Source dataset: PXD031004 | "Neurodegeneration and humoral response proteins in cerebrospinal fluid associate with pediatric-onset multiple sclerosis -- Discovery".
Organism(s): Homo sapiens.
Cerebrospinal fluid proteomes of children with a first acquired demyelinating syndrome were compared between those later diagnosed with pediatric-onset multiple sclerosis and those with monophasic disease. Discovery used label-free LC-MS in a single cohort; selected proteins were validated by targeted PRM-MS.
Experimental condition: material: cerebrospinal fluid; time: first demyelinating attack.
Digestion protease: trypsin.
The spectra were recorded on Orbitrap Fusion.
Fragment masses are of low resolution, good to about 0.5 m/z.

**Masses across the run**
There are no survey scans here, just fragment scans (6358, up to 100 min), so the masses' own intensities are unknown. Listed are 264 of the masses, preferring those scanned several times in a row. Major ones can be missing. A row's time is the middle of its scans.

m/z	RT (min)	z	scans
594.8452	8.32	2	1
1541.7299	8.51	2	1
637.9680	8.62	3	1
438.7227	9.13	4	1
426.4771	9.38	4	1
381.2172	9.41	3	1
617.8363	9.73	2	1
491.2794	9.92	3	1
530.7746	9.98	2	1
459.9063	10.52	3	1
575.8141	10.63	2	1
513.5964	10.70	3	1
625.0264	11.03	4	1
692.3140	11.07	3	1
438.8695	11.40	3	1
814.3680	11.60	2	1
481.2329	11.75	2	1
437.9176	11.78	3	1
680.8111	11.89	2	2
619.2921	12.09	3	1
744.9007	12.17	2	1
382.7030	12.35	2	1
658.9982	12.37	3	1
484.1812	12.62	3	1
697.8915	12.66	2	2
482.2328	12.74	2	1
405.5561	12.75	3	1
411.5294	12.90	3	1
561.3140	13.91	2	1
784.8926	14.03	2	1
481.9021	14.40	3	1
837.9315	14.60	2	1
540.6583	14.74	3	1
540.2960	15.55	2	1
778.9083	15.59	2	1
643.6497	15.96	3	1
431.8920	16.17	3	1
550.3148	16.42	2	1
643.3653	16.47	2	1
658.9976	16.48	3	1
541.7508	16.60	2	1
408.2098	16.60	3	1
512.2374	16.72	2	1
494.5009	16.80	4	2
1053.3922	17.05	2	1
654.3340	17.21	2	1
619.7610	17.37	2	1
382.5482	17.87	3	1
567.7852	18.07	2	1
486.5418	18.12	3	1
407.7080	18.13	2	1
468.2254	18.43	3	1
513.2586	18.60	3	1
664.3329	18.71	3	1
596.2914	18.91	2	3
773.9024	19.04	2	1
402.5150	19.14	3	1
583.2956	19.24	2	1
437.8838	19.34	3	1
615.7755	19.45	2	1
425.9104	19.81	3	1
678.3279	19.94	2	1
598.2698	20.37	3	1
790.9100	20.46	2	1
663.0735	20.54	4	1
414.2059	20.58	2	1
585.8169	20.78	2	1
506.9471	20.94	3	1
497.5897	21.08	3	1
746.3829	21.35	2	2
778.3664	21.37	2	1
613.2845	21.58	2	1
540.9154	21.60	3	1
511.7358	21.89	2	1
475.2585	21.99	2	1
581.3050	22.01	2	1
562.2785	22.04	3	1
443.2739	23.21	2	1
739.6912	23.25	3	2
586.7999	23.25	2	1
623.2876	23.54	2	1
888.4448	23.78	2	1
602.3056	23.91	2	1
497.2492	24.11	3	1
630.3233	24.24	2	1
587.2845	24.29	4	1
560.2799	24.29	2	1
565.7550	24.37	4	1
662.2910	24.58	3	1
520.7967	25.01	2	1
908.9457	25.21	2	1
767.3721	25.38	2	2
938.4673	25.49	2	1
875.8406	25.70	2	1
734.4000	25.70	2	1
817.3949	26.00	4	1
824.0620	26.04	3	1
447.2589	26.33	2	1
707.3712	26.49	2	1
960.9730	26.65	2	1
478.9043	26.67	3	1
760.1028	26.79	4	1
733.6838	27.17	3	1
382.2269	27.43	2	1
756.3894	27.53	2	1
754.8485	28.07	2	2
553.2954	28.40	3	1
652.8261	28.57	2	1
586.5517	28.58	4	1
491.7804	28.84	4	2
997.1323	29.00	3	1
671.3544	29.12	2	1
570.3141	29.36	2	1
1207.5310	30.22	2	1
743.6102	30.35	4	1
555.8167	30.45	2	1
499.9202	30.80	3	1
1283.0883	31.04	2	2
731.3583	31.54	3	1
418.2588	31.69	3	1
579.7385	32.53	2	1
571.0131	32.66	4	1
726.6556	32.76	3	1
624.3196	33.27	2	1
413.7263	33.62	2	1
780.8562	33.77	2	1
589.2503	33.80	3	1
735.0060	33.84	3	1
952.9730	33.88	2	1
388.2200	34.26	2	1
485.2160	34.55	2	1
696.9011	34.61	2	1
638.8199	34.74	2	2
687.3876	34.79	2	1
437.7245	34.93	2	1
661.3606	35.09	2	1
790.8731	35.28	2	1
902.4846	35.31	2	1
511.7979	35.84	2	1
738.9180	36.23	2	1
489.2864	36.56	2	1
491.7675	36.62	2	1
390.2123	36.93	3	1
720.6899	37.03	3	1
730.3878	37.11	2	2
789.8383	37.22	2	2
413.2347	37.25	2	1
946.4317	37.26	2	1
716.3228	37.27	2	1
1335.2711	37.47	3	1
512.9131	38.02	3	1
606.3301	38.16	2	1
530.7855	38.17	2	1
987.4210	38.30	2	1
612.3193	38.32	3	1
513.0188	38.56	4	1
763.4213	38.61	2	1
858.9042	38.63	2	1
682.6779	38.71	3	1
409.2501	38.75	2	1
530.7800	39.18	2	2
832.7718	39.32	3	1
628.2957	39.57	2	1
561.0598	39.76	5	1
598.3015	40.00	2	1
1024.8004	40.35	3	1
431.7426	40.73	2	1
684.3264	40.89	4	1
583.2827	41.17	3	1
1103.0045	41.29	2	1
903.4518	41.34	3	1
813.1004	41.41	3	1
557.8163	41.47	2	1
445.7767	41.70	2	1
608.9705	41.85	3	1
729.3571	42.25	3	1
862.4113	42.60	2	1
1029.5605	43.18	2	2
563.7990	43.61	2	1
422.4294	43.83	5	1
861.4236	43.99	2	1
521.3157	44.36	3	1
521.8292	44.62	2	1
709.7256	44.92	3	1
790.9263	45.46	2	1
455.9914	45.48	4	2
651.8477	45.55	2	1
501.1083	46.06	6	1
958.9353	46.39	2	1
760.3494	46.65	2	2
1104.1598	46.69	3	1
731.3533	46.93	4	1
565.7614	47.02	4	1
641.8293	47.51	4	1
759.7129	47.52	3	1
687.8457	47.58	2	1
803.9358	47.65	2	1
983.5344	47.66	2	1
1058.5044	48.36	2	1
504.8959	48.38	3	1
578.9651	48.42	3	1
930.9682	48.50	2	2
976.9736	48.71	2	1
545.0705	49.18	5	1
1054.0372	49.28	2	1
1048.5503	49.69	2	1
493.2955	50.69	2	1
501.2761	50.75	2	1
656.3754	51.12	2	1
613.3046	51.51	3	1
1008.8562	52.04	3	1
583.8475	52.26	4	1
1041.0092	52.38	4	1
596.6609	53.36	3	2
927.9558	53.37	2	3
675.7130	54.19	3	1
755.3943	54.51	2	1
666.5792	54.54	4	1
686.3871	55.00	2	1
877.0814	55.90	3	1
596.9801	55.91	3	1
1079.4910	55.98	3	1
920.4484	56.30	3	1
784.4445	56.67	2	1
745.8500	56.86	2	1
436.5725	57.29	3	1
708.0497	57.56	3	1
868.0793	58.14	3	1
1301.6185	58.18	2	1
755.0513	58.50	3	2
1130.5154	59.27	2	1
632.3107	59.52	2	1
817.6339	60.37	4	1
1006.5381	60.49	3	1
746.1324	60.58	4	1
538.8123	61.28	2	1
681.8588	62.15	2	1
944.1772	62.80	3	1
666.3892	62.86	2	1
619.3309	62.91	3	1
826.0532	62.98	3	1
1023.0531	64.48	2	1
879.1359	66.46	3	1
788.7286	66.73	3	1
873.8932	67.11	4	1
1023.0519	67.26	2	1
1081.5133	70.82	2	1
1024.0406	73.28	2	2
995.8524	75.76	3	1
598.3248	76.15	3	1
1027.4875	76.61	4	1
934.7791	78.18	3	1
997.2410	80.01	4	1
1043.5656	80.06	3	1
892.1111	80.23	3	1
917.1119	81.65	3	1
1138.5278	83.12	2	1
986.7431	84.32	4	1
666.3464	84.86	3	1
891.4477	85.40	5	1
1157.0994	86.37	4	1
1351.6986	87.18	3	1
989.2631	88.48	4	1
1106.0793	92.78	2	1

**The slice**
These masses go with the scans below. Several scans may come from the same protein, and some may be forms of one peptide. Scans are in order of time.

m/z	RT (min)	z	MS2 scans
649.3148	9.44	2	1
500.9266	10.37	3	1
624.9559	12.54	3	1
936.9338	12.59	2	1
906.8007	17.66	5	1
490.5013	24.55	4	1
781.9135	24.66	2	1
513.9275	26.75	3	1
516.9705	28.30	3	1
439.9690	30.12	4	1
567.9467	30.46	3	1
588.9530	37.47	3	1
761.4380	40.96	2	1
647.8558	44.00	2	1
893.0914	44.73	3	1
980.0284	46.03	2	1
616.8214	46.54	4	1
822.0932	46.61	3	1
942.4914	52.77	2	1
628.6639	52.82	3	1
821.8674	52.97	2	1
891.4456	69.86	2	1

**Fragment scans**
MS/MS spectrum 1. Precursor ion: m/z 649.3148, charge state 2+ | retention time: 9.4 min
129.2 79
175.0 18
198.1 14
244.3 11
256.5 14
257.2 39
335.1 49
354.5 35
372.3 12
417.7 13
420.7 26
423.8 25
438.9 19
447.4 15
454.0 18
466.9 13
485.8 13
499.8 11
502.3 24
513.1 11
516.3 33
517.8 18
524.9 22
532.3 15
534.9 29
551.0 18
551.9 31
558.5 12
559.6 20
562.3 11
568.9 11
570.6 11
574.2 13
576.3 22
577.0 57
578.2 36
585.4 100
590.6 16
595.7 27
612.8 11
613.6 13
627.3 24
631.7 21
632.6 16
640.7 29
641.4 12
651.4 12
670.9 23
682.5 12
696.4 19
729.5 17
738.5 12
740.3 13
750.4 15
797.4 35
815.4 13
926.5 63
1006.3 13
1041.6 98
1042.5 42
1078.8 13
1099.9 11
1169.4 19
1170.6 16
Peaks accounted for: 175.0 is y1+ | 335.1 is y2+ | 627.3 is y4+ | 740.3 is y5+ | 797.4 is y6+ | 926.5 is y7+ | 1041.6 is y8+ | 585.4 is y9++ | 257.2 is b2+ | 372.3 is b3+ | 558.5 is b5+ | 1042.5 is y8+ M+1
Possible peptides:
* KKDEGLYEC[Carbamidomethyl]R (99%)

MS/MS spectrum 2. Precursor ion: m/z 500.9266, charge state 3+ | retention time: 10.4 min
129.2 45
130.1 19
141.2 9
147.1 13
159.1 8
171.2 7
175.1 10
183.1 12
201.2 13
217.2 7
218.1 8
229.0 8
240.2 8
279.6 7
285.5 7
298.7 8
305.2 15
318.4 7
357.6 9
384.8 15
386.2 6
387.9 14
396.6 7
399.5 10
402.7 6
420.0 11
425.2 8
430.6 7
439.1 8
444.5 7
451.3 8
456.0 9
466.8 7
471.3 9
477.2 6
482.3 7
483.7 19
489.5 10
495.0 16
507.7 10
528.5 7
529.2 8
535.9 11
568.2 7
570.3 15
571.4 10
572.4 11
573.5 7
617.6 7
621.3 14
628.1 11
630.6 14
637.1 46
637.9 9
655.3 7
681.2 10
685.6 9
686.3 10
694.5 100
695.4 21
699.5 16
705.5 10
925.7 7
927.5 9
Peaks accounted for: 147.1 is y1+ | 201.2 is b2+ | 686.3 is b7+ | 129.2 is y1-H2O+ | 183.1 is b2-H2O+ | 495.0 is parent-H2O+++
Possible peptides:
* AEALGDELEAQARK (60%)
* other (40%)

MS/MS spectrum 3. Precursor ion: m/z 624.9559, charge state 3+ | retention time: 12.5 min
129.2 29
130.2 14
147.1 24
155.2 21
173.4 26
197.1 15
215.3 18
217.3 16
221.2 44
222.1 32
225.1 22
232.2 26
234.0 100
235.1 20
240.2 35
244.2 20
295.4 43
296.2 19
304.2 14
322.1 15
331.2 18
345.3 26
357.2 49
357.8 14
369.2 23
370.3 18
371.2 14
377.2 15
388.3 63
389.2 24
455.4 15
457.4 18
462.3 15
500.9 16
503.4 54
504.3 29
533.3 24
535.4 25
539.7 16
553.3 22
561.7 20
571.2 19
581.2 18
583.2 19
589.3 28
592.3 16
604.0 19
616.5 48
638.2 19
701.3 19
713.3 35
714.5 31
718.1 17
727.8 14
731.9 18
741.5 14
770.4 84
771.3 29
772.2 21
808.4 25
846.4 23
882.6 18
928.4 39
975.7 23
Peaks accounted for: 147.1 is y1+ | 234.0 is y2+ | 331.2 is y3+ | 388.3 is y4+ | 503.4 is y5+ | 616.5 is y6+ | 713.3 is y7+ | 770.4 is y8+ | 500.9 is y15+++ | 589.3 is b6+ | 295.4 is b6++ | 846.4 is b9+ | 129.2 is y1-H2O+ | 155.2 is b2-H2O+ | 232.2 is a3+ | 357.2 is y7++ or b4-NH3+ | 771.3 is y8+ M+1
Possible peptides:
* DGSNKSGAEEQGPIDGPSK (99%)

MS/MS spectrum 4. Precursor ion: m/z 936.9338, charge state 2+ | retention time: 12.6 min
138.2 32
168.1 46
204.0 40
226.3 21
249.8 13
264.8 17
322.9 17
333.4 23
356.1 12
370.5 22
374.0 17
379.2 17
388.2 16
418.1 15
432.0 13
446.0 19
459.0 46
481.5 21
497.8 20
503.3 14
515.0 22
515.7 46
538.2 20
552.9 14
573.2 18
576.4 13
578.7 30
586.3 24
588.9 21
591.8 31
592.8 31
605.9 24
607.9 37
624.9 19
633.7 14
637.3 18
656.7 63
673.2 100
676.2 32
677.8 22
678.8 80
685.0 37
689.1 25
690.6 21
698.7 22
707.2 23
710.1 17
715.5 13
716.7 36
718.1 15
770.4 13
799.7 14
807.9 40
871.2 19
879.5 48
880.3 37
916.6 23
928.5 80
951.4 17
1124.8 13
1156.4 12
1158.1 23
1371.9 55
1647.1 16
The same neutral mass as scan 3, at another charge and at about the same time. Shared peaks include that scan's y4+, y5+ and y8+.
Peaks accounted for: 388.2 is y4+ | 503.3 is y5+ | 770.4 is y8+ | 1156.4 is y11+ | 578.7 is y11++ | 1371.9 is y14+ | 879.5 is y18++ | 374.0 is b4+ | 356.1 is b4-H2O+
Possible peptides:
* DGSNKSGAEEQGPIDGPSK (90%)

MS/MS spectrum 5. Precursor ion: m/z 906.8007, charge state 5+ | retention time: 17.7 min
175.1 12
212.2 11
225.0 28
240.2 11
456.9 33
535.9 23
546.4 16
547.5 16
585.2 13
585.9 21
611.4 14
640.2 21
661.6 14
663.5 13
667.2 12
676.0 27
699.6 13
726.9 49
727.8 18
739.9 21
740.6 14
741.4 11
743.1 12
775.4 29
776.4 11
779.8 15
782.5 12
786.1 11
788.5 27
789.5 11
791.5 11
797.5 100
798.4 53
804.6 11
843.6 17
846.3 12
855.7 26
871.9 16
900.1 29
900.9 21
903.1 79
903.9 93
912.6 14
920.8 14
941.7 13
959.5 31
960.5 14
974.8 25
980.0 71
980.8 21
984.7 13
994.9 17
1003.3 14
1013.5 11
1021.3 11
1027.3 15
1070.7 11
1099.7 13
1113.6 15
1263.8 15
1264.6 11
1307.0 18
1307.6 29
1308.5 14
Peaks accounted for: 175.1 is y1+ | 546.4 is y4+ | 775.4 is y6+ | 912.6 is y7+ | 456.9 is y7++ | 1013.5 is y8+ | 1070.7 is y9+ | 535.9 is y9++ | 726.9 is y13++ | 791.5 is y14++ | 984.7 is y17++ | 1113.6 is y19++ | 1263.8 is y22++ | 1307.0 is y23++ | 871.9 is y23+++ | 980.0 is y26+++ | 225.0 is b2+ | 547.5 is b10++ | 611.4 is b11++ | 676.0 is b12++ | 739.9 is b13++ | 797.5 is b14++ | 959.5 is b17++ | 1003.3 is b18++
Possible peptides:
* HSQGLRDQGNQEQDPNISNGEEEEEKEPGEVGTHNDNQER (99%)

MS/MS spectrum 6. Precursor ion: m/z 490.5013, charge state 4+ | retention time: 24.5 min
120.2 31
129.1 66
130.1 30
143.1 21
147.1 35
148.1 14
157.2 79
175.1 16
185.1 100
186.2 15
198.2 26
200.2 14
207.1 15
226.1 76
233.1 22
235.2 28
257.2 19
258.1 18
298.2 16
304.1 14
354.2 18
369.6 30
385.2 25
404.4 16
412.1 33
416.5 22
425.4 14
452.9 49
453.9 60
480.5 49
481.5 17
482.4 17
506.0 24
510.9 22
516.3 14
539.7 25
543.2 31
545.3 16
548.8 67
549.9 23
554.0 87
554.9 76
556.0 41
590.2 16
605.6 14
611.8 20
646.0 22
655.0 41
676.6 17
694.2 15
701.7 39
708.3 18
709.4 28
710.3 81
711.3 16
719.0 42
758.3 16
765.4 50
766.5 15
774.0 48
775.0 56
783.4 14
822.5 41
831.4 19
Peaks accounted for: 147.1 is y1+ | 708.3 is y5+ | 822.5 is y6+ | 554.0 is y8++ | 611.8 is y9++ | 655.0 is y10++ | 719.0 is y11++ | 831.4 is y13++ | 185.1 is b2+ | 298.2 is b3+ | 129.1 is y1-H2O+ | 257.2 is y2-H2O+ | 157.2 is a2+ | 120.2 is F immonium
Possible peptides:
* LAIPQQSDFHNNRYQK (99%)

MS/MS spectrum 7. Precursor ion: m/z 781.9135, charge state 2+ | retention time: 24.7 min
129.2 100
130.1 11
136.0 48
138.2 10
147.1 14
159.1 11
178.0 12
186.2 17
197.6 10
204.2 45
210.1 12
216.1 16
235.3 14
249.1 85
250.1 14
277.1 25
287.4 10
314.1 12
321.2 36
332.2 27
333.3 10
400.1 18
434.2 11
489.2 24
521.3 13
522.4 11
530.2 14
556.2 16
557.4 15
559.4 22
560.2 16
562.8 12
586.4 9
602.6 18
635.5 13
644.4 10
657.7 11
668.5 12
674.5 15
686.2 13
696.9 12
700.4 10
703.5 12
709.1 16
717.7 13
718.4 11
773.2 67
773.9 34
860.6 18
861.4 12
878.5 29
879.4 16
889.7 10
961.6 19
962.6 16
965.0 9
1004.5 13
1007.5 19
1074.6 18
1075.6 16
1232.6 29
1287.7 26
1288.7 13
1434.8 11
Peaks accounted for: 147.1 is y1+ | 204.2 is y2+ | 332.2 is y3+ | 559.4 is y5+ | 674.5 is y6+ | 860.6 is y7+ | 961.6 is y8+ | 1074.6 is y9+ | 1434.8 is y13+ | 216.1 is b2+ | 287.4 is b3+ | 489.2 is b5+ | 703.5 is b7+ | 1004.5 is b9+ | 129.2 is y1-H2O+ | 186.2 is y2-H2O+ | 709.1 is b13++ or y13-H2O++ | 773.2 is parent-H2O++ | 159.1 is W immonium | 861.4 is y7+ M+1
Possible peptides:
* KSASDLTWDNLKGK (99%)

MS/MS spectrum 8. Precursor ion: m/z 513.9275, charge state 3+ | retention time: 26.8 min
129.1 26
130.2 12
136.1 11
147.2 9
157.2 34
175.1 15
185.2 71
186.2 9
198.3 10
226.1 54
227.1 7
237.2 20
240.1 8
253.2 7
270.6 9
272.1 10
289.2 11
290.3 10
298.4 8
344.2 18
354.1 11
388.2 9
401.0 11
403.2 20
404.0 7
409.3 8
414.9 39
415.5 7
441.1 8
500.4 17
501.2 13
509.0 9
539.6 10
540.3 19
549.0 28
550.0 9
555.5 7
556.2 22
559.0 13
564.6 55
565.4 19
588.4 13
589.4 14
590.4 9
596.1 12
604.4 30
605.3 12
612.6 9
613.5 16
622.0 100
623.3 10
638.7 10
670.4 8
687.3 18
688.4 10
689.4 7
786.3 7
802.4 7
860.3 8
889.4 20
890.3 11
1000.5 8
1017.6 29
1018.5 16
Relative to scan 6, this peptide measures about 419.22 Da lighter. Shared peaks include scan 6's b2+ and b3+. Moved by the same mass, divided by the ion's charge: scan 6's y5+ to 289.2 (y2+ here), y6+ to 403.2 (y3+ here), y8++ to 344.2 (y5++ here), y13++ to 622.0 (y10++ here).
Peaks accounted for: 175.1 is y1+ | 289.2 is y2+ | 403.2 is y3+ | 540.3 is y4+ | 687.3 is y5+ | 344.2 is y5++ | 802.4 is y6+ | 889.4 is y7+ | 1017.6 is y8+ | 622.0 is y10++ | 414.9 is y10+++ | 185.2 is b2+ | 298.4 is b3+ | 1000.5 is b9+ | 272.1 is y2-NH3+ | 670.4 is y5-NH3+ | 157.2 is a2+ | 404.0 is y3+ M+1 | 688.4 is y5+ M+1 | 890.3 is y7+ M+1 | 1018.5 is y8+ M+1
Possible peptides:
* LAIPQQSDFHNNR (99%)

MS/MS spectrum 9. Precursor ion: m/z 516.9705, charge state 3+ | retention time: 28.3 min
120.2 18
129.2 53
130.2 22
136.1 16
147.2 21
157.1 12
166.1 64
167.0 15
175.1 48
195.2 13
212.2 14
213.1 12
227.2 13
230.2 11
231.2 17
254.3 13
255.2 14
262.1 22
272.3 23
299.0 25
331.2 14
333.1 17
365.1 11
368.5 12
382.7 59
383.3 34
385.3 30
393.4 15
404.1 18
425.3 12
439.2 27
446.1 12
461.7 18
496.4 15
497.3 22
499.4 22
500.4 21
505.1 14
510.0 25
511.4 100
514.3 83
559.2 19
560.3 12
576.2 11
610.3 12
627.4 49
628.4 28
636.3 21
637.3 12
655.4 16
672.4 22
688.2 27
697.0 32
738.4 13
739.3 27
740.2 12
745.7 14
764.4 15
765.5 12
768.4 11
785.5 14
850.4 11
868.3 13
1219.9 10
Peaks accounted for: 175.1 is y1+ | 331.2 is y2+ | 166.1 is y2++ | 559.2 is y4+ | 672.4 is y5+ | 785.5 is y6+ | 393.4 is y6++ | 461.7 is y7++ | 576.2 is y9++ | 697.0 is y11++ | 514.3 is b4+ | 627.4 is b5+ | 764.4 is b6+ | 382.7 is b6++ | 439.2 is b7++ | 157.1 is y1-H2O+ | 655.4 is y5-NH3+ | 497.3 is b4-NH3+ | 129.2 is a1+ | 610.3 is b5-NH3+ or b10++ | 688.2 is b11++ or y11-H2O++ | 511.4 is parent-H2O+++
Possible peptides:
* RIEDIHLLVERR (99%)

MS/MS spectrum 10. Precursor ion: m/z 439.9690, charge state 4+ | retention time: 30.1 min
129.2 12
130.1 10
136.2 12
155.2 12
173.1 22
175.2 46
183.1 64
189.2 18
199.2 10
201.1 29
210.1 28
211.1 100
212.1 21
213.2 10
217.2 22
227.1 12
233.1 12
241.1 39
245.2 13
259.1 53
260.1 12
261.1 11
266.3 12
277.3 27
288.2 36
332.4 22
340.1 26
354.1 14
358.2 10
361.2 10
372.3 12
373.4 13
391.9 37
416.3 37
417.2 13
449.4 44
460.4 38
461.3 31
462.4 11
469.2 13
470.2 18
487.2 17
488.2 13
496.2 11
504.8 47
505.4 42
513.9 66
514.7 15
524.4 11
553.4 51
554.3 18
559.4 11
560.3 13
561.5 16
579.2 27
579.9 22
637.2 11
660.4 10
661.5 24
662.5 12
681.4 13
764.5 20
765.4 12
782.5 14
Peaks accounted for: 175.2 is y1+ | 288.2 is y2+ | 416.3 is y3+ | 553.4 is y4+ | 681.4 is y5+ | 782.5 is y6+ | 391.9 is y6++ | 449.4 is y7++ | 513.9 is y8++ | 579.2 is y9++ | 358.2 is b3+ | 487.2 is b4+ | 340.1 is b3-H2O+ | 469.2 is b4-H2O+ | 201.1 is a2+ | 417.2 is y3+ M+1 | 554.3 is y4+ M+1
Possible peptides:
* EVEELMEDTQHKLR (99%)

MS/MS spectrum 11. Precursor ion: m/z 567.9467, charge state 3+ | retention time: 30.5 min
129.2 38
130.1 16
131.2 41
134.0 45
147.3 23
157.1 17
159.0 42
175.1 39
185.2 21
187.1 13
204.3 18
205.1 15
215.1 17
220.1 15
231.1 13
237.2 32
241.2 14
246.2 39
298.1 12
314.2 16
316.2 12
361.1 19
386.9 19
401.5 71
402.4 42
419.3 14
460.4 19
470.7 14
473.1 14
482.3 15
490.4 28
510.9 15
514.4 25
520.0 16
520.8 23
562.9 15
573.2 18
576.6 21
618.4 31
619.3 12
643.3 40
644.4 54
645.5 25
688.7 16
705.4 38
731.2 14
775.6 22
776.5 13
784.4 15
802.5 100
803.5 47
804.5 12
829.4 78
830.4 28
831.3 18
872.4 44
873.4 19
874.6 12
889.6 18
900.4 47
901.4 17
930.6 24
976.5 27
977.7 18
Peaks accounted for: 175.1 is y1+ | 419.3 is y3+ | 618.4 is y5+ | 705.4 is y6+ | 802.5 is y7+ | 930.6 is y9+ | 514.4 is b4+ | 643.3 is b5+ | 386.9 is b6++ | 829.4 is b7+ | 900.4 is b8+ | 157.1 is y1-H2O+ | 129.2 is a1+ | 490.4 is y4+ or b9-H2O++ | 619.3 is y5+ M+1 | 803.5 is y7+ M+1 | 830.4 is b7+ M+1 | 901.4 is b8+ M+1
Possible peptides:
* RDELEEGAPSQAMLR (99%)

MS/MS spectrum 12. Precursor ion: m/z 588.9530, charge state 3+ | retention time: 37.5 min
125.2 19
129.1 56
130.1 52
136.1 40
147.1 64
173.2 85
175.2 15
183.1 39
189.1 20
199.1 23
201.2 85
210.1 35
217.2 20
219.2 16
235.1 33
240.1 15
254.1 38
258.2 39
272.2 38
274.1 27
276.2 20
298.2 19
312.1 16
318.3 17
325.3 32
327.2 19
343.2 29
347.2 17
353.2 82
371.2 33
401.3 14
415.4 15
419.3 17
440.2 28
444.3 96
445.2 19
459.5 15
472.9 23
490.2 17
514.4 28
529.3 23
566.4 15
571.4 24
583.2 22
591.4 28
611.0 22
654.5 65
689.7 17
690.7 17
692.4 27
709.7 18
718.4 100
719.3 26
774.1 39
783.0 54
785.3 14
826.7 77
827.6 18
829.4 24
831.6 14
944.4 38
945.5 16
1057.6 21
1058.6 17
Peaks accounted for: 147.1 is y1+ | 276.2 is y2+ | 347.2 is y3+ | 444.3 is y4+ | 591.4 is y5+ | 692.4 is y6+ | 829.4 is y7+ | 415.4 is y7++ | 944.4 is y8+ | 472.9 is y8++ | 1057.6 is y9+ | 529.3 is y9++ | 353.2 is y9+++ | 611.0 is y10++ | 654.5 is y11++ | 689.7 is y12++ | 718.4 is y13++ | 783.0 is y14++ | 826.7 is y15++ | 201.2 is b2+ | 129.1 is y1-H2O+ | 183.1 is b2-H2O+ | 312.1 is b3-H2O+ | 440.2 is b5-H2O+ | 173.2 is a2+ | 583.2 is parent-H2O+++ | 136.1 is Y immonium | 445.2 is y4+ M+1 | 945.5 is y8+ M+1 | 1058.6 is y9+ M+1
Possible peptides:
* LSEGASYLDHTFPAEK (99%)

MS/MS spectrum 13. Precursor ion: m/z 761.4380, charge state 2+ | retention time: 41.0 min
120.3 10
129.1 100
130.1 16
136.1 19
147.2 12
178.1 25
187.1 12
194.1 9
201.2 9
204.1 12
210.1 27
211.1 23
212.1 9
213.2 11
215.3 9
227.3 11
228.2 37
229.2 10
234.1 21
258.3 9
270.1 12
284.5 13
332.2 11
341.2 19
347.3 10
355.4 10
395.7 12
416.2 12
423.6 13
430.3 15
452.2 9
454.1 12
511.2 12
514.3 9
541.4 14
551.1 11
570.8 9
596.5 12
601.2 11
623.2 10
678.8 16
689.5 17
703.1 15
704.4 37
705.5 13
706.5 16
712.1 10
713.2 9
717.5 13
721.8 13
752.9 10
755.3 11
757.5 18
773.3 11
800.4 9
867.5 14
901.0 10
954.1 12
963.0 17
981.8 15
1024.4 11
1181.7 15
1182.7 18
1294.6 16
Peaks accounted for: 147.2 is y1+ | 234.1 is y2+ | 347.3 is y3+ | 704.4 is y6+ | 867.5 is y7+ | 1181.7 is y10+ | 1294.6 is y11+ | 712.1 is y12++ | 228.2 is b2+ | 341.2 is b3+ | 541.4 is b5+ | 129.1 is y1-H2O+ | 210.1 is b2-H2O+ | 800.4 is b7-H2O+ | 136.1 is Y immonium | 705.5 is y6+ M+1
Possible peptides:
* VKITVNYPPYISK (99%)

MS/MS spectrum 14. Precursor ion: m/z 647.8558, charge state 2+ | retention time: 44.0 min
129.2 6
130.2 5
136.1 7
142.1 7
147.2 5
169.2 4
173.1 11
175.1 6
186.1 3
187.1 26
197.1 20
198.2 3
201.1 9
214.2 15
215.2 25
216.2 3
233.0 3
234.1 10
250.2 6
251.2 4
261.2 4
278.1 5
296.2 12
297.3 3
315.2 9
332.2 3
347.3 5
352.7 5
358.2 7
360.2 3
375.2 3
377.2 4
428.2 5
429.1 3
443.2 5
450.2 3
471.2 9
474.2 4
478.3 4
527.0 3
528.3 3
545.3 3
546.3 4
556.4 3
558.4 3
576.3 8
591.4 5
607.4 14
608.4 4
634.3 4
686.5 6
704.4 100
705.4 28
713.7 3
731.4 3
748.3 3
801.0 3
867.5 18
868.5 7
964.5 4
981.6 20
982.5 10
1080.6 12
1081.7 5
Relative to scan 13, this peptide measures about 227.16 Da lighter. Recurring here: scan 13's y1+, y2+, y3+, y6+ and y7+.
Peaks accounted for: 147.2 is y1+ | 234.1 is y2+ | 347.3 is y3+ | 607.4 is y5+ | 704.4 is y6+ | 352.7 is y6++ | 867.5 is y7+ | 981.6 is y8+ | 1080.6 is y9+ | 215.2 is b2+ | 428.2 is b4+ | 129.2 is y1-H2O+ | 686.5 is y6-H2O+ | 964.5 is y8-NH3+ | 197.1 is b2-H2O+ | 296.2 is b3-H2O+ | 187.1 is a2+ | 136.1 is Y immonium | 608.4 is y5+ M+1 | 705.4 is y6+ M+1 | 868.5 is y7+ M+1 | 982.5 is y8+ M+1 | 1081.7 is y9+ M+1
Possible peptides:
* ITVNYPPYISK (99%)

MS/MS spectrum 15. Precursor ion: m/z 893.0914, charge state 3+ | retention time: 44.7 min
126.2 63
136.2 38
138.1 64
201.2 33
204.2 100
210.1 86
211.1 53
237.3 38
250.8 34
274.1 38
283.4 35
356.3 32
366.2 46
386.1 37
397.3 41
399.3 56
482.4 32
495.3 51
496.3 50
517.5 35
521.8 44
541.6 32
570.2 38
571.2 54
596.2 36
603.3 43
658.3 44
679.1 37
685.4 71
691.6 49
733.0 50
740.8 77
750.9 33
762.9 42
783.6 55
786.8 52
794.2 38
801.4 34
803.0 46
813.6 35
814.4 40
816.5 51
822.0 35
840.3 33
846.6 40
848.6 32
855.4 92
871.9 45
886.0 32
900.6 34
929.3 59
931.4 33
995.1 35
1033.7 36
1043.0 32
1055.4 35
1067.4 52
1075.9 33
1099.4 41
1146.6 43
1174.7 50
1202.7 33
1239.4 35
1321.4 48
Against scan 12, this peptide measures about 912.42 Da heavier. Recurring here: scan 12's b2+. Moved by the same mass, divided by the ion's charge: scan 12's y7++ to 871.9 (y16++ here), y8++ to 929.3 (y17++ here), y10++ to 1067.4 (y19++ here), y14++ to 1239.4 (y23++ here).
Peaks accounted for: 570.2 is y6+ | 685.4 is y7+ | 931.4 is y9+ | 679.1 is y13++ | 803.0 is y15++ | 871.9 is y16++ | 929.3 is y17++ | 1067.4 is y19++ | 1239.4 is y23++ | 201.2 is b2+ | 1174.7 is y22++ or b11+ | 136.2 is Y immonium
Possible peptides:
* LSEGASYLDHTFPAEKMDDAVAPGR (90%)

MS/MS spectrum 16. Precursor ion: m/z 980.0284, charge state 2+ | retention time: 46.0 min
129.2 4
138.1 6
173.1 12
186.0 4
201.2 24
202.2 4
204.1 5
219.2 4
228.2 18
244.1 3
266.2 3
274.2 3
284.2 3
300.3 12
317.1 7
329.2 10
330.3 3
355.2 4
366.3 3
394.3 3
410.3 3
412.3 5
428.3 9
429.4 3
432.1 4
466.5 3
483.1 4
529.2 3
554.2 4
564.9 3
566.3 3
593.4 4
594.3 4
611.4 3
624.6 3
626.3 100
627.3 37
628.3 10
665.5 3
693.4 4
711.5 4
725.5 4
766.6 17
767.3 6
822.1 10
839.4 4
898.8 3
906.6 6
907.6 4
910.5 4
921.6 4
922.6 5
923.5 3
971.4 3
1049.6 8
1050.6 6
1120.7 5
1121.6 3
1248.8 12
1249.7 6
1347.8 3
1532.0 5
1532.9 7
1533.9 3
Peaks accounted for: 244.1 is y2+ | 428.3 is y4+ | 922.6 is y9+ | 628.3 is b7+ | 725.5 is b8+ | 1347.8 is b14+ | 1532.0 is b16+ | 129.2 is y1-H2O+ | 410.3 is y4-H2O+ | 412.3 is b5-H2O+ | 766.6 is y8+ or b16++ | 429.4 is y4+ M+1 | 923.5 is y9+ M+1
Possible peptides:
* GGPAM[Oxidation]TPPSPKRGPAIPSPK (98%)

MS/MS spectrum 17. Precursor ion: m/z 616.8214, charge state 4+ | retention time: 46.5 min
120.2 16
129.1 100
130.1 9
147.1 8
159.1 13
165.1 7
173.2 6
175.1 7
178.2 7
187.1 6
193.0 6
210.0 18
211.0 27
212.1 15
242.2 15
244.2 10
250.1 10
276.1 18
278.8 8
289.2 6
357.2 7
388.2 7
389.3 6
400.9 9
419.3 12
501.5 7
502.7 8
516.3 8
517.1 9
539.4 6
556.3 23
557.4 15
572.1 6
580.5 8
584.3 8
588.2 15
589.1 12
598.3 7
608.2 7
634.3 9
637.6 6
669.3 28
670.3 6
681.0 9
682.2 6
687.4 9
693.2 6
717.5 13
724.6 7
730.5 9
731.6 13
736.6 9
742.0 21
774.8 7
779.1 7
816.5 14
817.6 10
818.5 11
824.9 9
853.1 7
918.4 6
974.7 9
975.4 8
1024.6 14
Peaks accounted for: 147.1 is y1+ | 419.3 is y4+ | 210.0 is y4++ | 556.3 is y5+ | 669.3 is y6+ | 816.5 is y7+ | 516.3 is y9++ | 681.0 is y12++ | 731.6 is y13++ | 853.1 is y15++ | 974.7 is y17++ | 742.0 is y19+++ | 242.2 is b2+ | 717.5 is b12++ | 824.9 is b14++ | 129.1 is y1-H2O+ | 187.1 is y2-NH3+ | 120.2 is F immonium | 159.1 is W immonium | 670.3 is y6+ M+1
Possible peptides:
* LKFQGWDKTSLENTFIHNTGK (99%)

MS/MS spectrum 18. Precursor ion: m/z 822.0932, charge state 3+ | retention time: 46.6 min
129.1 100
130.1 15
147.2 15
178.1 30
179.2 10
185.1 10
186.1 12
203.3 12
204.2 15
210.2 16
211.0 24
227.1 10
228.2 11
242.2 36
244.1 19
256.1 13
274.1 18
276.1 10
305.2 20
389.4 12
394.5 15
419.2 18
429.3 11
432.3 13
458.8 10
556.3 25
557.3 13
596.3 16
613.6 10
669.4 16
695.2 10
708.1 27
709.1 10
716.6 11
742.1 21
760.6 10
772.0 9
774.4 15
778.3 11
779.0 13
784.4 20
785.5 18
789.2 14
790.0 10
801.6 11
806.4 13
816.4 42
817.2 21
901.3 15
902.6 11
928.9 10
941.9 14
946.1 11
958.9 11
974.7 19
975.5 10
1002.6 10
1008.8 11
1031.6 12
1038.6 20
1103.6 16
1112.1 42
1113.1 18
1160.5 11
Same neutral mass as scan 17, in a different charge state and at about the same time. Shared peaks include scan 17's b2+, y1+, y4+, y4++, y6+, y7+ and y17++.
Peaks accounted for: 147.2 is y1+ | 204.2 is y2+ | 305.2 is y3+ | 419.2 is y4+ | 210.2 is y4++ | 669.4 is y6+ | 816.4 is y7+ | 1031.6 is y9+ | 1160.5 is y10+ | 974.7 is y17++ | 1038.6 is y18++ | 1112.1 is y19++ | 242.2 is b2+ | 596.3 is b10++ | 774.4 is b13++ | 129.1 is y1-H2O+ | 186.1 is y2-H2O+ | 556.3 is y5+ or b5-H2O+ | 946.1 is y16++ or b16-H2O++ | 817.2 is y7+ M+1
Possible peptides:
* LKFQGWDKTSLENTFIHNTGK (99%)

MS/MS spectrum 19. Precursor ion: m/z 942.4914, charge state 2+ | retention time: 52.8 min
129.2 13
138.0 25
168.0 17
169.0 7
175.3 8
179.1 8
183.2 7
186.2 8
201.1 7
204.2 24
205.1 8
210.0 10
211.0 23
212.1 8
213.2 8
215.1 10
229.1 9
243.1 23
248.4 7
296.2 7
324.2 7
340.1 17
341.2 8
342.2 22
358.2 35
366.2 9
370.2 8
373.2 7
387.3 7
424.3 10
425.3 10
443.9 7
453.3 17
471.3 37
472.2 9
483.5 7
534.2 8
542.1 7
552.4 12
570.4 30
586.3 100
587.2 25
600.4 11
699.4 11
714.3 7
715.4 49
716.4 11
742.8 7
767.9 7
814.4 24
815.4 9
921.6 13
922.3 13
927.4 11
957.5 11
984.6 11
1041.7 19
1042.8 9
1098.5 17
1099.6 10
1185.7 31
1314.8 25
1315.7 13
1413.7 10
Peaks accounted for: 175.3 is y1+ | 373.2 is y3+ | 600.4 is y5+ | 699.4 is y6+ | 814.4 is y7+ | 927.4 is y8+ | 1041.7 is y9+ | 243.1 is b2+ | 715.4 is b6+ | 957.5 is b8+ | 1185.7 is b10+ | 215.1 is a2+ | 716.4 is b6+ M+1 | 815.4 is y7+ M+1 | 1042.8 is y9+ M+1
Possible peptides:
* EIC[Carbamidomethyl]VRGQNLDVVQTPR (98%)

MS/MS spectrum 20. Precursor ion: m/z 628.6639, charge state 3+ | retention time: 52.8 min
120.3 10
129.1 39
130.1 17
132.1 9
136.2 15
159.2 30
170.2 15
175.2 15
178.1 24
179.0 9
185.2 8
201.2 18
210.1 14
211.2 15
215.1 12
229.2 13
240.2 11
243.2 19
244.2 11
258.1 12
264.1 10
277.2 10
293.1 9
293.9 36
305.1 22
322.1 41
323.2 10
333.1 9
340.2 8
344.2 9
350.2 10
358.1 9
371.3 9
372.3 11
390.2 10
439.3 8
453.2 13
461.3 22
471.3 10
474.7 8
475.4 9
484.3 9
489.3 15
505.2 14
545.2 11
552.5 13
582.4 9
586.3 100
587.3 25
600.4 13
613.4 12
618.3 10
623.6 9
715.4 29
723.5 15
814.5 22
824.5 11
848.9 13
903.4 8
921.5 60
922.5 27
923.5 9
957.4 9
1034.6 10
Same neutral mass as scan 19, at another charge and at about the same time. Recurring here: scan 19's b2+, b6+, b8+, y1+, y5+ and y7+.
Peaks accounted for: 175.2 is y1+ | 600.4 is y5+ | 814.5 is y7+ | 243.2 is b2+ | 715.4 is b6+ | 957.4 is b8+ | 582.4 is y5-H2O+ | 215.1 is a2+ | 484.3 is b4-H2O+ or y4-NH3+
Possible peptides:
* EIC[Carbamidomethyl]VRGQNLDVVQTPR (98%)

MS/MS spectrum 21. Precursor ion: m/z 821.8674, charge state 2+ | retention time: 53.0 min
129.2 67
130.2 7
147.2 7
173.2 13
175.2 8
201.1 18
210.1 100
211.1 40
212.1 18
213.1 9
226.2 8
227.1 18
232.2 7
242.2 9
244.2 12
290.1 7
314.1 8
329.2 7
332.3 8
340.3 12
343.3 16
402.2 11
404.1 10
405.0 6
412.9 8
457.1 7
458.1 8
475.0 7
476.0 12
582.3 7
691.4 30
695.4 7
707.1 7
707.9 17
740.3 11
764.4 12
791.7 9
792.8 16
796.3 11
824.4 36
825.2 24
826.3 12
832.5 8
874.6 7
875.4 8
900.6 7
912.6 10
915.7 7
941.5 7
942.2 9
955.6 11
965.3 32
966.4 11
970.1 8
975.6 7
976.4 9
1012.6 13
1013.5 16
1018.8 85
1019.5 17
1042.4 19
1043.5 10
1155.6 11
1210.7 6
Peaks accounted for: 290.1 is y2+ | 582.3 is y4+ | 695.4 is y5+ | 955.6 is y7+ | 1042.4 is y8+ | 1155.6 is y9+ | 691.4 is y11++ | 244.2 is b3-H2O+ | 147.2 is a2+
Possible peptides:
* SSSPELSEMLEYDR (90%)

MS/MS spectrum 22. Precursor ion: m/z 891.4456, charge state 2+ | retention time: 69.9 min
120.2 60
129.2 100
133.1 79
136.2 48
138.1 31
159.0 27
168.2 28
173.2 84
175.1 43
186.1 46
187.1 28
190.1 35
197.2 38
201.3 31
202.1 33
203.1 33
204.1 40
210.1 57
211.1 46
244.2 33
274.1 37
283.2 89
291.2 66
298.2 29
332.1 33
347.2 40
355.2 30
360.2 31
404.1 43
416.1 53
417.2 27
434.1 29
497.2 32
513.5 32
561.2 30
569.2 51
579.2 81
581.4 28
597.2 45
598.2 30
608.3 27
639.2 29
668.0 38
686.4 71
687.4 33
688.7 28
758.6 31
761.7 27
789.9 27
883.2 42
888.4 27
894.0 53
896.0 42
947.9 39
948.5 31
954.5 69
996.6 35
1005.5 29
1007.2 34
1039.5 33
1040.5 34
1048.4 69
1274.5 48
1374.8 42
Peaks accounted for: no ion series assigned
Possible peptides: none found

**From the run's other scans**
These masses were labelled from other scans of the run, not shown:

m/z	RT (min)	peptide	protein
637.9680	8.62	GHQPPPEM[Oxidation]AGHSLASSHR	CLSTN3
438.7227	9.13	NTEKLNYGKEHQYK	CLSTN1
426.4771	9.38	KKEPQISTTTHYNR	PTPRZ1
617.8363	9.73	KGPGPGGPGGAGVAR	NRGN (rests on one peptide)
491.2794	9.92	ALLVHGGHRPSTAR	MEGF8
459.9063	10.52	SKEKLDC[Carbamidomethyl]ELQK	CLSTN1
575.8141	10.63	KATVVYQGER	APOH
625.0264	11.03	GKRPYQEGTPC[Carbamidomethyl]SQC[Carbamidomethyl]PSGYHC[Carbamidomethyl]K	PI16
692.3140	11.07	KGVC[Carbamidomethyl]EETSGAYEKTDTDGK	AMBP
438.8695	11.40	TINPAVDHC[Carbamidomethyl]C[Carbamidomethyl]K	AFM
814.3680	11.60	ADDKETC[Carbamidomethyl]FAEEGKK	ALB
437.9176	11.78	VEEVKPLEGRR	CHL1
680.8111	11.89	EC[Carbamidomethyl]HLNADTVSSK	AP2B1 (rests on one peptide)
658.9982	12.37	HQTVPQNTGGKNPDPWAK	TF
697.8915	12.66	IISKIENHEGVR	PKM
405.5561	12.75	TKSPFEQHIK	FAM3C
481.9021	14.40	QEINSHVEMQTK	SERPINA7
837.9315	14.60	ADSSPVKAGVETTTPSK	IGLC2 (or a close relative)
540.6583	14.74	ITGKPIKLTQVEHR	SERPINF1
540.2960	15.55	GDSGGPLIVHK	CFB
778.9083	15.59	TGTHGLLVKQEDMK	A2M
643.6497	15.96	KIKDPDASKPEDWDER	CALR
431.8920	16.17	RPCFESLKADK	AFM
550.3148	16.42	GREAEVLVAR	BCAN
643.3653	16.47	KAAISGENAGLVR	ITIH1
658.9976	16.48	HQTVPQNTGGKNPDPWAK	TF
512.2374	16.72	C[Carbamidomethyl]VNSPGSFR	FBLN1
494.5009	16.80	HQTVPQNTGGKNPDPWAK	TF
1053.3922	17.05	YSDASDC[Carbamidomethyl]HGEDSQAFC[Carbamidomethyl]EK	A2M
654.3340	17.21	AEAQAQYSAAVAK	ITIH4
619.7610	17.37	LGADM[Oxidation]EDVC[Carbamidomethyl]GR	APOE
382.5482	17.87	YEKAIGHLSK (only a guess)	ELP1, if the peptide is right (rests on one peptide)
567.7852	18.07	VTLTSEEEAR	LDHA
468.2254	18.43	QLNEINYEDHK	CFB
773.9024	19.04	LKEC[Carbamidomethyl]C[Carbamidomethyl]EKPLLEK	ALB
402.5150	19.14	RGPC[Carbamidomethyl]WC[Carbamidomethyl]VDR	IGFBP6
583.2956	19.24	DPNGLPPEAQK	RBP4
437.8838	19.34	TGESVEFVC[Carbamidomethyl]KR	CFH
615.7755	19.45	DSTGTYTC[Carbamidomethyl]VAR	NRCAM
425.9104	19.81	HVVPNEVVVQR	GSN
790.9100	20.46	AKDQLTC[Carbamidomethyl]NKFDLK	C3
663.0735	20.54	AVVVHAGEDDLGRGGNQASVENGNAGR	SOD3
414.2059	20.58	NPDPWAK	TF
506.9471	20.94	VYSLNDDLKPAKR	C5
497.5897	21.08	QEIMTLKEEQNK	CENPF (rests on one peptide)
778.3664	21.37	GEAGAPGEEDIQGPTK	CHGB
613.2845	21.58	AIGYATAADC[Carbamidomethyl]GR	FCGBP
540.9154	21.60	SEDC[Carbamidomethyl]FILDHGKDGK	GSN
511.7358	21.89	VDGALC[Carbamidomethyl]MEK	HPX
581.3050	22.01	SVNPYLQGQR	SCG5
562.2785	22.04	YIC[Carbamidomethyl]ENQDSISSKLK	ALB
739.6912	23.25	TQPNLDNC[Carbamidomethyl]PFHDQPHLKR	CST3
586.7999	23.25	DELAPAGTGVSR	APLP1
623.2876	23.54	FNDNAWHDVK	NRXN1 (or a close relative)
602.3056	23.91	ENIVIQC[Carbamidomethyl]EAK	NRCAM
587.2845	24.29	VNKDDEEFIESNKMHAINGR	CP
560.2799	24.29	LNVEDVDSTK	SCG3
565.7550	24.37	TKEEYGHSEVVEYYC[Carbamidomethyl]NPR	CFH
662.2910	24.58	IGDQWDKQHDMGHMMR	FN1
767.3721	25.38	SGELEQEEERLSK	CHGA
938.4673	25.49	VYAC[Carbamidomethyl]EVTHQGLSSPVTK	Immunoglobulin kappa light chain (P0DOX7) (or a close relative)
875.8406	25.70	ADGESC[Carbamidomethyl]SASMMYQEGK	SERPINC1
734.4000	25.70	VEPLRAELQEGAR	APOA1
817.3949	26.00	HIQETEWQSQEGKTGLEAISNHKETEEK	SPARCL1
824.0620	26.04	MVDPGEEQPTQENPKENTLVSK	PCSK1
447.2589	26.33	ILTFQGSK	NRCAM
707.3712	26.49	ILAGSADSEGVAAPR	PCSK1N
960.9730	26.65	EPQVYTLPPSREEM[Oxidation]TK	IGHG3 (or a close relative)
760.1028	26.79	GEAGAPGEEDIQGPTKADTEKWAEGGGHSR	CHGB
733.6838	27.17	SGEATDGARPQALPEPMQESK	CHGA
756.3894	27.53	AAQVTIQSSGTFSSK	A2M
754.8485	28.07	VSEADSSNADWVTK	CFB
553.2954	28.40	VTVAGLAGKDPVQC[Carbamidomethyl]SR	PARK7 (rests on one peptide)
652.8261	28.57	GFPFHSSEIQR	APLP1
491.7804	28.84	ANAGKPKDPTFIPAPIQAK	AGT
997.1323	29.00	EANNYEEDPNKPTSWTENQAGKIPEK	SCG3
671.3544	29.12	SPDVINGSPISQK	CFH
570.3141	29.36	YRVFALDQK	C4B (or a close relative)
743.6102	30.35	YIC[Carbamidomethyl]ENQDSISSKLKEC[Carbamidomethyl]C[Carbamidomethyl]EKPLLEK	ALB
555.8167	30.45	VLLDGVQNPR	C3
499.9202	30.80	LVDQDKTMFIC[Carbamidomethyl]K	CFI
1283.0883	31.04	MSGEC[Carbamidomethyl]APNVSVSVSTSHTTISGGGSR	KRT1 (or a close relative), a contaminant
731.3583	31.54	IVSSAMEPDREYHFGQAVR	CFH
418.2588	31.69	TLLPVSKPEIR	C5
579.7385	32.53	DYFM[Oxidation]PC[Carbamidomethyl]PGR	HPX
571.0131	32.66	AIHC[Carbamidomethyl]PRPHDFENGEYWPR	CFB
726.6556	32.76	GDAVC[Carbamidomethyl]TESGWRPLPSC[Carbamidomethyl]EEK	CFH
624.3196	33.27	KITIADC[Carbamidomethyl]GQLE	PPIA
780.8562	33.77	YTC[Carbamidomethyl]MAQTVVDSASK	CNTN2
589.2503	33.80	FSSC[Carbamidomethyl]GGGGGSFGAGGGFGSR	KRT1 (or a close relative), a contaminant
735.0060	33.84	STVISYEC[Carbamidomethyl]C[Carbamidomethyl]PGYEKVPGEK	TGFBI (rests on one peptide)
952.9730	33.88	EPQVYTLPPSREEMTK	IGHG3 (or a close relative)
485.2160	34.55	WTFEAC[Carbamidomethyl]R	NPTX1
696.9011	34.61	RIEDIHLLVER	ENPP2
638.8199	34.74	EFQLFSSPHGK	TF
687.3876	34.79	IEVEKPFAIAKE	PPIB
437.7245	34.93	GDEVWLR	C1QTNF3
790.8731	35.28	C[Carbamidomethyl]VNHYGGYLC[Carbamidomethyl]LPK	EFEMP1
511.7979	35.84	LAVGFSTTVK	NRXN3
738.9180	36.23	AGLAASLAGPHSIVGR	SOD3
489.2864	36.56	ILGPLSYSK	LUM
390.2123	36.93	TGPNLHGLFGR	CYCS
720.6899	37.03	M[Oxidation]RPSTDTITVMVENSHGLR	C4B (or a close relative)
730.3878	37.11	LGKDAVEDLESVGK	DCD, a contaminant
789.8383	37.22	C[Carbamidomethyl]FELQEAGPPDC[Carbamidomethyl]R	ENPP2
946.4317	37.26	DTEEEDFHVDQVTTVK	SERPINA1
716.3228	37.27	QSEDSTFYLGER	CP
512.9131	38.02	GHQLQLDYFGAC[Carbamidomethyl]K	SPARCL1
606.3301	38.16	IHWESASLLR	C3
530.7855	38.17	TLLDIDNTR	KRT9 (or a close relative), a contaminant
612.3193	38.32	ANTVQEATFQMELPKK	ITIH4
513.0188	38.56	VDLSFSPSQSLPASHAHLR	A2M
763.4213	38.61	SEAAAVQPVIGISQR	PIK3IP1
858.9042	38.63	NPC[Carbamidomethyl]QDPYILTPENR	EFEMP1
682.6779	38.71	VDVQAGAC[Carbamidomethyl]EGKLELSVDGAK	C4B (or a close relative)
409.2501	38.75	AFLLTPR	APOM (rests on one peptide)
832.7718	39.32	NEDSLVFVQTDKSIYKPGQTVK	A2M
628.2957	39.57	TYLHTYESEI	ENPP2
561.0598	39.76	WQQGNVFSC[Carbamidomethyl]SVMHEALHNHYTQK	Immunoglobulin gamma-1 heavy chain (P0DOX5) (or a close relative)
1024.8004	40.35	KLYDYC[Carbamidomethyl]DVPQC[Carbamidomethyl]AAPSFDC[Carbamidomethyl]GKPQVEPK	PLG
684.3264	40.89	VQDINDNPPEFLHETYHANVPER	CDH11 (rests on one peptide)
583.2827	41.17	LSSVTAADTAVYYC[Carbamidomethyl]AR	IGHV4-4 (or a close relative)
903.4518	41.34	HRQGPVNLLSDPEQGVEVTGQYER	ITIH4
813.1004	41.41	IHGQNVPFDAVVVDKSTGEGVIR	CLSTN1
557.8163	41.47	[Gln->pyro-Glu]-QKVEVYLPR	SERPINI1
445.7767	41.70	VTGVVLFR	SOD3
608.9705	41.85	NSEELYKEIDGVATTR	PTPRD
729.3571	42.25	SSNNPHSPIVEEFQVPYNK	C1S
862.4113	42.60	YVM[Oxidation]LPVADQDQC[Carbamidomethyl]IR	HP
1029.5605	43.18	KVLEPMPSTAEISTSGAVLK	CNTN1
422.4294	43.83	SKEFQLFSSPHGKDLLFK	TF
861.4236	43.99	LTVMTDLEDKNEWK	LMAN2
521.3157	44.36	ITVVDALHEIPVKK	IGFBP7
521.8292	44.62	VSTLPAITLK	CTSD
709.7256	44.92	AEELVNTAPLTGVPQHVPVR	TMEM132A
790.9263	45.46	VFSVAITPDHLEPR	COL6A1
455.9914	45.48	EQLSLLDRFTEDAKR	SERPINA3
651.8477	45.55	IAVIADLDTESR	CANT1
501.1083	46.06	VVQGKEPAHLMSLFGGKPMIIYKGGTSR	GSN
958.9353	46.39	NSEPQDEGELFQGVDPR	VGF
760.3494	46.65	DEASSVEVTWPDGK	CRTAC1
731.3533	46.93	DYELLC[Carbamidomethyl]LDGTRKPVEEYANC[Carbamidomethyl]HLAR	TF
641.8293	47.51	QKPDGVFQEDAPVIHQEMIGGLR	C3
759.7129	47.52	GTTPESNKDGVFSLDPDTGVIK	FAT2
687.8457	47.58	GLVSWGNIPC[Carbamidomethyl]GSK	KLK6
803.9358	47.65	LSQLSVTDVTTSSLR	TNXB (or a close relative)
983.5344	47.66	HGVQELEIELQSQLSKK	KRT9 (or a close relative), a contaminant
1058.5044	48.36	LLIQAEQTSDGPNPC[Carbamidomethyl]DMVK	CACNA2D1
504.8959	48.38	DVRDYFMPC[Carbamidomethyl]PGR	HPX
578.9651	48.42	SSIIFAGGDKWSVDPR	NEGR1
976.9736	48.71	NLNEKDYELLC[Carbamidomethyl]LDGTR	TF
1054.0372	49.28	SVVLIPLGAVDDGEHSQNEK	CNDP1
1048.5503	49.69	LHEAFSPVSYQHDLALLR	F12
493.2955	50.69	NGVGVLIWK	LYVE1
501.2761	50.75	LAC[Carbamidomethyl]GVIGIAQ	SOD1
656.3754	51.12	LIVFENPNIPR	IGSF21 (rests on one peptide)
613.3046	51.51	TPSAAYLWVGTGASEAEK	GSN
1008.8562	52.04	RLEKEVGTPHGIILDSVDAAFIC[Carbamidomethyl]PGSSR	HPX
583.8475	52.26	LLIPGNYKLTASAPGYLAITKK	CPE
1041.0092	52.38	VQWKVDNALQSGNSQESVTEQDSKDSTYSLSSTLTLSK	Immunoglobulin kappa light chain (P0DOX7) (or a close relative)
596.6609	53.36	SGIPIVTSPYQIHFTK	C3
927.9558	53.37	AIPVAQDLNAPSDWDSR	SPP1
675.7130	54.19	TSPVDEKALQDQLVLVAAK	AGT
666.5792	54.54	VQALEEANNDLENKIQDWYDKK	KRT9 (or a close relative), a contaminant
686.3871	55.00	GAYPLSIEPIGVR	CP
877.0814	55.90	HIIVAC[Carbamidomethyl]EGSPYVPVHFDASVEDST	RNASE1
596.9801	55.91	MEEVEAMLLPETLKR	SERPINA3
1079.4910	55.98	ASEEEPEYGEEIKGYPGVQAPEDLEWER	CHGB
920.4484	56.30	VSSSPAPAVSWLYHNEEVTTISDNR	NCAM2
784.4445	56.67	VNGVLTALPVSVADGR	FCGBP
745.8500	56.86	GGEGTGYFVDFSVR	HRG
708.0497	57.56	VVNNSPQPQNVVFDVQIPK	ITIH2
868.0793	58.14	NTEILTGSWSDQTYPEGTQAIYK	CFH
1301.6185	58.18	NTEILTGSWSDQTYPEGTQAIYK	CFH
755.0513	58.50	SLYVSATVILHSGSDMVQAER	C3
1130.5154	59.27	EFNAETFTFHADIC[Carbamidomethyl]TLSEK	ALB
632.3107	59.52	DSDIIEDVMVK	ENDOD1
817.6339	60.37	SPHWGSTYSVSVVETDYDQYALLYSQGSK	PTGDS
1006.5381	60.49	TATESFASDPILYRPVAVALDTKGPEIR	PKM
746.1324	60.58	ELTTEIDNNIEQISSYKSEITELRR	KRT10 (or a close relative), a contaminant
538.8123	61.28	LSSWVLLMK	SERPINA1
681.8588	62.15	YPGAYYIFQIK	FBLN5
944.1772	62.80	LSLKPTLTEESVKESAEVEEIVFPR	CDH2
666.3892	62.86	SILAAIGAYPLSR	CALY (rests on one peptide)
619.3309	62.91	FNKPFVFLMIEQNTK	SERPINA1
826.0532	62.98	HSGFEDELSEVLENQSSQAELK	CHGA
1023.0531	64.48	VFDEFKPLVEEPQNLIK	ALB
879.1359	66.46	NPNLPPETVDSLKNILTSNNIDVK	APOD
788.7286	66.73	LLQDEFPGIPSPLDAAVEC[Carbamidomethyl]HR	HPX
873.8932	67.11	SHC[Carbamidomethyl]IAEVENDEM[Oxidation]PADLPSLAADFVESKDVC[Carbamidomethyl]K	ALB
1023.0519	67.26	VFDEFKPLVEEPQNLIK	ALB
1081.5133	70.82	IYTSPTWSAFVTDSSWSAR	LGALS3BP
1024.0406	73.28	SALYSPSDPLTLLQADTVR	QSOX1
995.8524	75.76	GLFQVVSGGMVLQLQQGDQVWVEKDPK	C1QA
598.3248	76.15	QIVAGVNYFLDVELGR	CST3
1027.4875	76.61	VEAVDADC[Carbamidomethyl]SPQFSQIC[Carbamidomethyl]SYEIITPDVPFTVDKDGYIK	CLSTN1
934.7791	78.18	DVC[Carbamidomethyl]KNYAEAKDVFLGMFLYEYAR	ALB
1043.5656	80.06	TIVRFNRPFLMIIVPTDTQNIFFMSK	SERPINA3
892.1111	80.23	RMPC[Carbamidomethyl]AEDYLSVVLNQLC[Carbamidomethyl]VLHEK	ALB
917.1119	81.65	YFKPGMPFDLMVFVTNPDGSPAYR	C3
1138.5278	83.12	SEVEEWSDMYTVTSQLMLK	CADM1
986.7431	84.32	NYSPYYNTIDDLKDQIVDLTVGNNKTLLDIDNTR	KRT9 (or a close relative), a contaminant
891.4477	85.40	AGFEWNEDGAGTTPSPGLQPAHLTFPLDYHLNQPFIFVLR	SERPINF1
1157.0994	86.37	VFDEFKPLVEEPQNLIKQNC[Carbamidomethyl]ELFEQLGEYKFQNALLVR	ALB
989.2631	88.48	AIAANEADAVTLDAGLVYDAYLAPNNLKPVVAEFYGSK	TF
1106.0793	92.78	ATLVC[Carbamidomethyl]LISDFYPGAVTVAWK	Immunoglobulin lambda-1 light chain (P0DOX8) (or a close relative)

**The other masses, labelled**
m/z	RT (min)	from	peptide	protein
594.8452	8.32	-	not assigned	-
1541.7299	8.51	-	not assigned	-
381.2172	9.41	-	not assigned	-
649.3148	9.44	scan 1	KKDEGLYEC[Carbamidomethyl]R	VSTM2A
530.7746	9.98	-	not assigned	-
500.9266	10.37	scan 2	AEALGDELEAQARK (uncertain)	-
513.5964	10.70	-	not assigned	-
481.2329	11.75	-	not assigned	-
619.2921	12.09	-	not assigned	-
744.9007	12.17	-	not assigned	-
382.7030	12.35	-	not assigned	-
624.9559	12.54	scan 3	DGSNKSGAEEQGPIDGPSK	TGOLN2
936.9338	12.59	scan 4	DGSNKSGAEEQGPIDGPSK	TGOLN2
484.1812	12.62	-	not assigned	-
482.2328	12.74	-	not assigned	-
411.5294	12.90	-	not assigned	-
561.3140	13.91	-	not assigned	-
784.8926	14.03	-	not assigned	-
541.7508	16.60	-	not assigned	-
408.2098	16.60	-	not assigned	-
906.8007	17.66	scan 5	HSQGLRDQGNQEQDPNISNGEEEEEKEPGEVGTHNDNQER	SPARCL1
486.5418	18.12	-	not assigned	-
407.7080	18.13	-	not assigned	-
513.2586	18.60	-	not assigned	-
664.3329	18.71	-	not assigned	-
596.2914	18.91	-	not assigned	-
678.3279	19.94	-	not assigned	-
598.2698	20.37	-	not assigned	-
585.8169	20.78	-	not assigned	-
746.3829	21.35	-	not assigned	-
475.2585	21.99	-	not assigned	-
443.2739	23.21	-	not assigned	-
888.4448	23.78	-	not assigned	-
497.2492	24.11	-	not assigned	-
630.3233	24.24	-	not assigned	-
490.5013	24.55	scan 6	LAIPQQSDFHNNRYQK	CSF1R
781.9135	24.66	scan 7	KSASDLTWDNLKGK	TF
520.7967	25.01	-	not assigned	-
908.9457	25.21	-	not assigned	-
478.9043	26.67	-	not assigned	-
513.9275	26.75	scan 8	LAIPQQSDFHNNR	CSF1R
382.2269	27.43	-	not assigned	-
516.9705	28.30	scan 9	RIEDIHLLVERR	ENPP2
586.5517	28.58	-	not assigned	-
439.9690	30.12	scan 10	EVEELMEDTQHKLR	DKK3
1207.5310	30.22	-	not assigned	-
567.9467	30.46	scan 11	RDELEEGAPSQAMLR	PCSK1
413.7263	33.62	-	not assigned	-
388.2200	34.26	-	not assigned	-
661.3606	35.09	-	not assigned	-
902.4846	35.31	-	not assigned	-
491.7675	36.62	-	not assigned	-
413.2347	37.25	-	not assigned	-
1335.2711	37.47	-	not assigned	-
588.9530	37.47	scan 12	LSEGASYLDHTFPAEK	F5
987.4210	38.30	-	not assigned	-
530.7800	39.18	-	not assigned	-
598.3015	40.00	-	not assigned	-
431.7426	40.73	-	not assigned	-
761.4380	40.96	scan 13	VKITVNYPPYISK	OPCML
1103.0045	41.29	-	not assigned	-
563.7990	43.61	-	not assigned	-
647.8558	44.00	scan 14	ITVNYPPYISK	OPCML
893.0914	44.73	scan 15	LSEGASYLDHTFPAEKMDDAVAPGR	F5
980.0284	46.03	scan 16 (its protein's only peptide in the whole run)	GGPAM[Oxidation]TPPSPKRGPAIPSPK	NACA (rests on one peptide)
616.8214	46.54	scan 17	LKFQGWDKTSLENTFIHNTGK	PTPRZ1
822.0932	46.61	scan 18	LKFQGWDKTSLENTFIHNTGK	PTPRZ1
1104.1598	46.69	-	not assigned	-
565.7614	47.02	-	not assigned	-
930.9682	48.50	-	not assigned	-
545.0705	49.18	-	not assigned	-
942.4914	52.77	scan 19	EIC[Carbamidomethyl]VRGQNLDVVQTPR	PLXNB1
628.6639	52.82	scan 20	EIC[Carbamidomethyl]VRGQNLDVVQTPR	PLXNB1
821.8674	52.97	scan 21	SSSPELSEMLEYDR	F5
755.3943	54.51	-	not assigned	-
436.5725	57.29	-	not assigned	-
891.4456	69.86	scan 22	not assigned	-
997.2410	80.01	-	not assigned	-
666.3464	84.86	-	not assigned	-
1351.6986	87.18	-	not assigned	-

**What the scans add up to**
- Scans 6 and 8: 2 peptides of Macrophage colony-stimulating factor 1 receptor (CSF1R, P07333). These scans cover residues 244-259 of its 972 residues.
- Scans 12, 15 and 21: 3 peptides of Coagulation factor V (F5, P12259). These scans cover residues 122-146 and 1148-1161 of its 2224 residues.
- Scans 13 and 14: 2 peptides of Opioid-binding protein/cell adhesion molecule (OPCML, Q14982). These scans cover residues 216-228 of its 345 residues.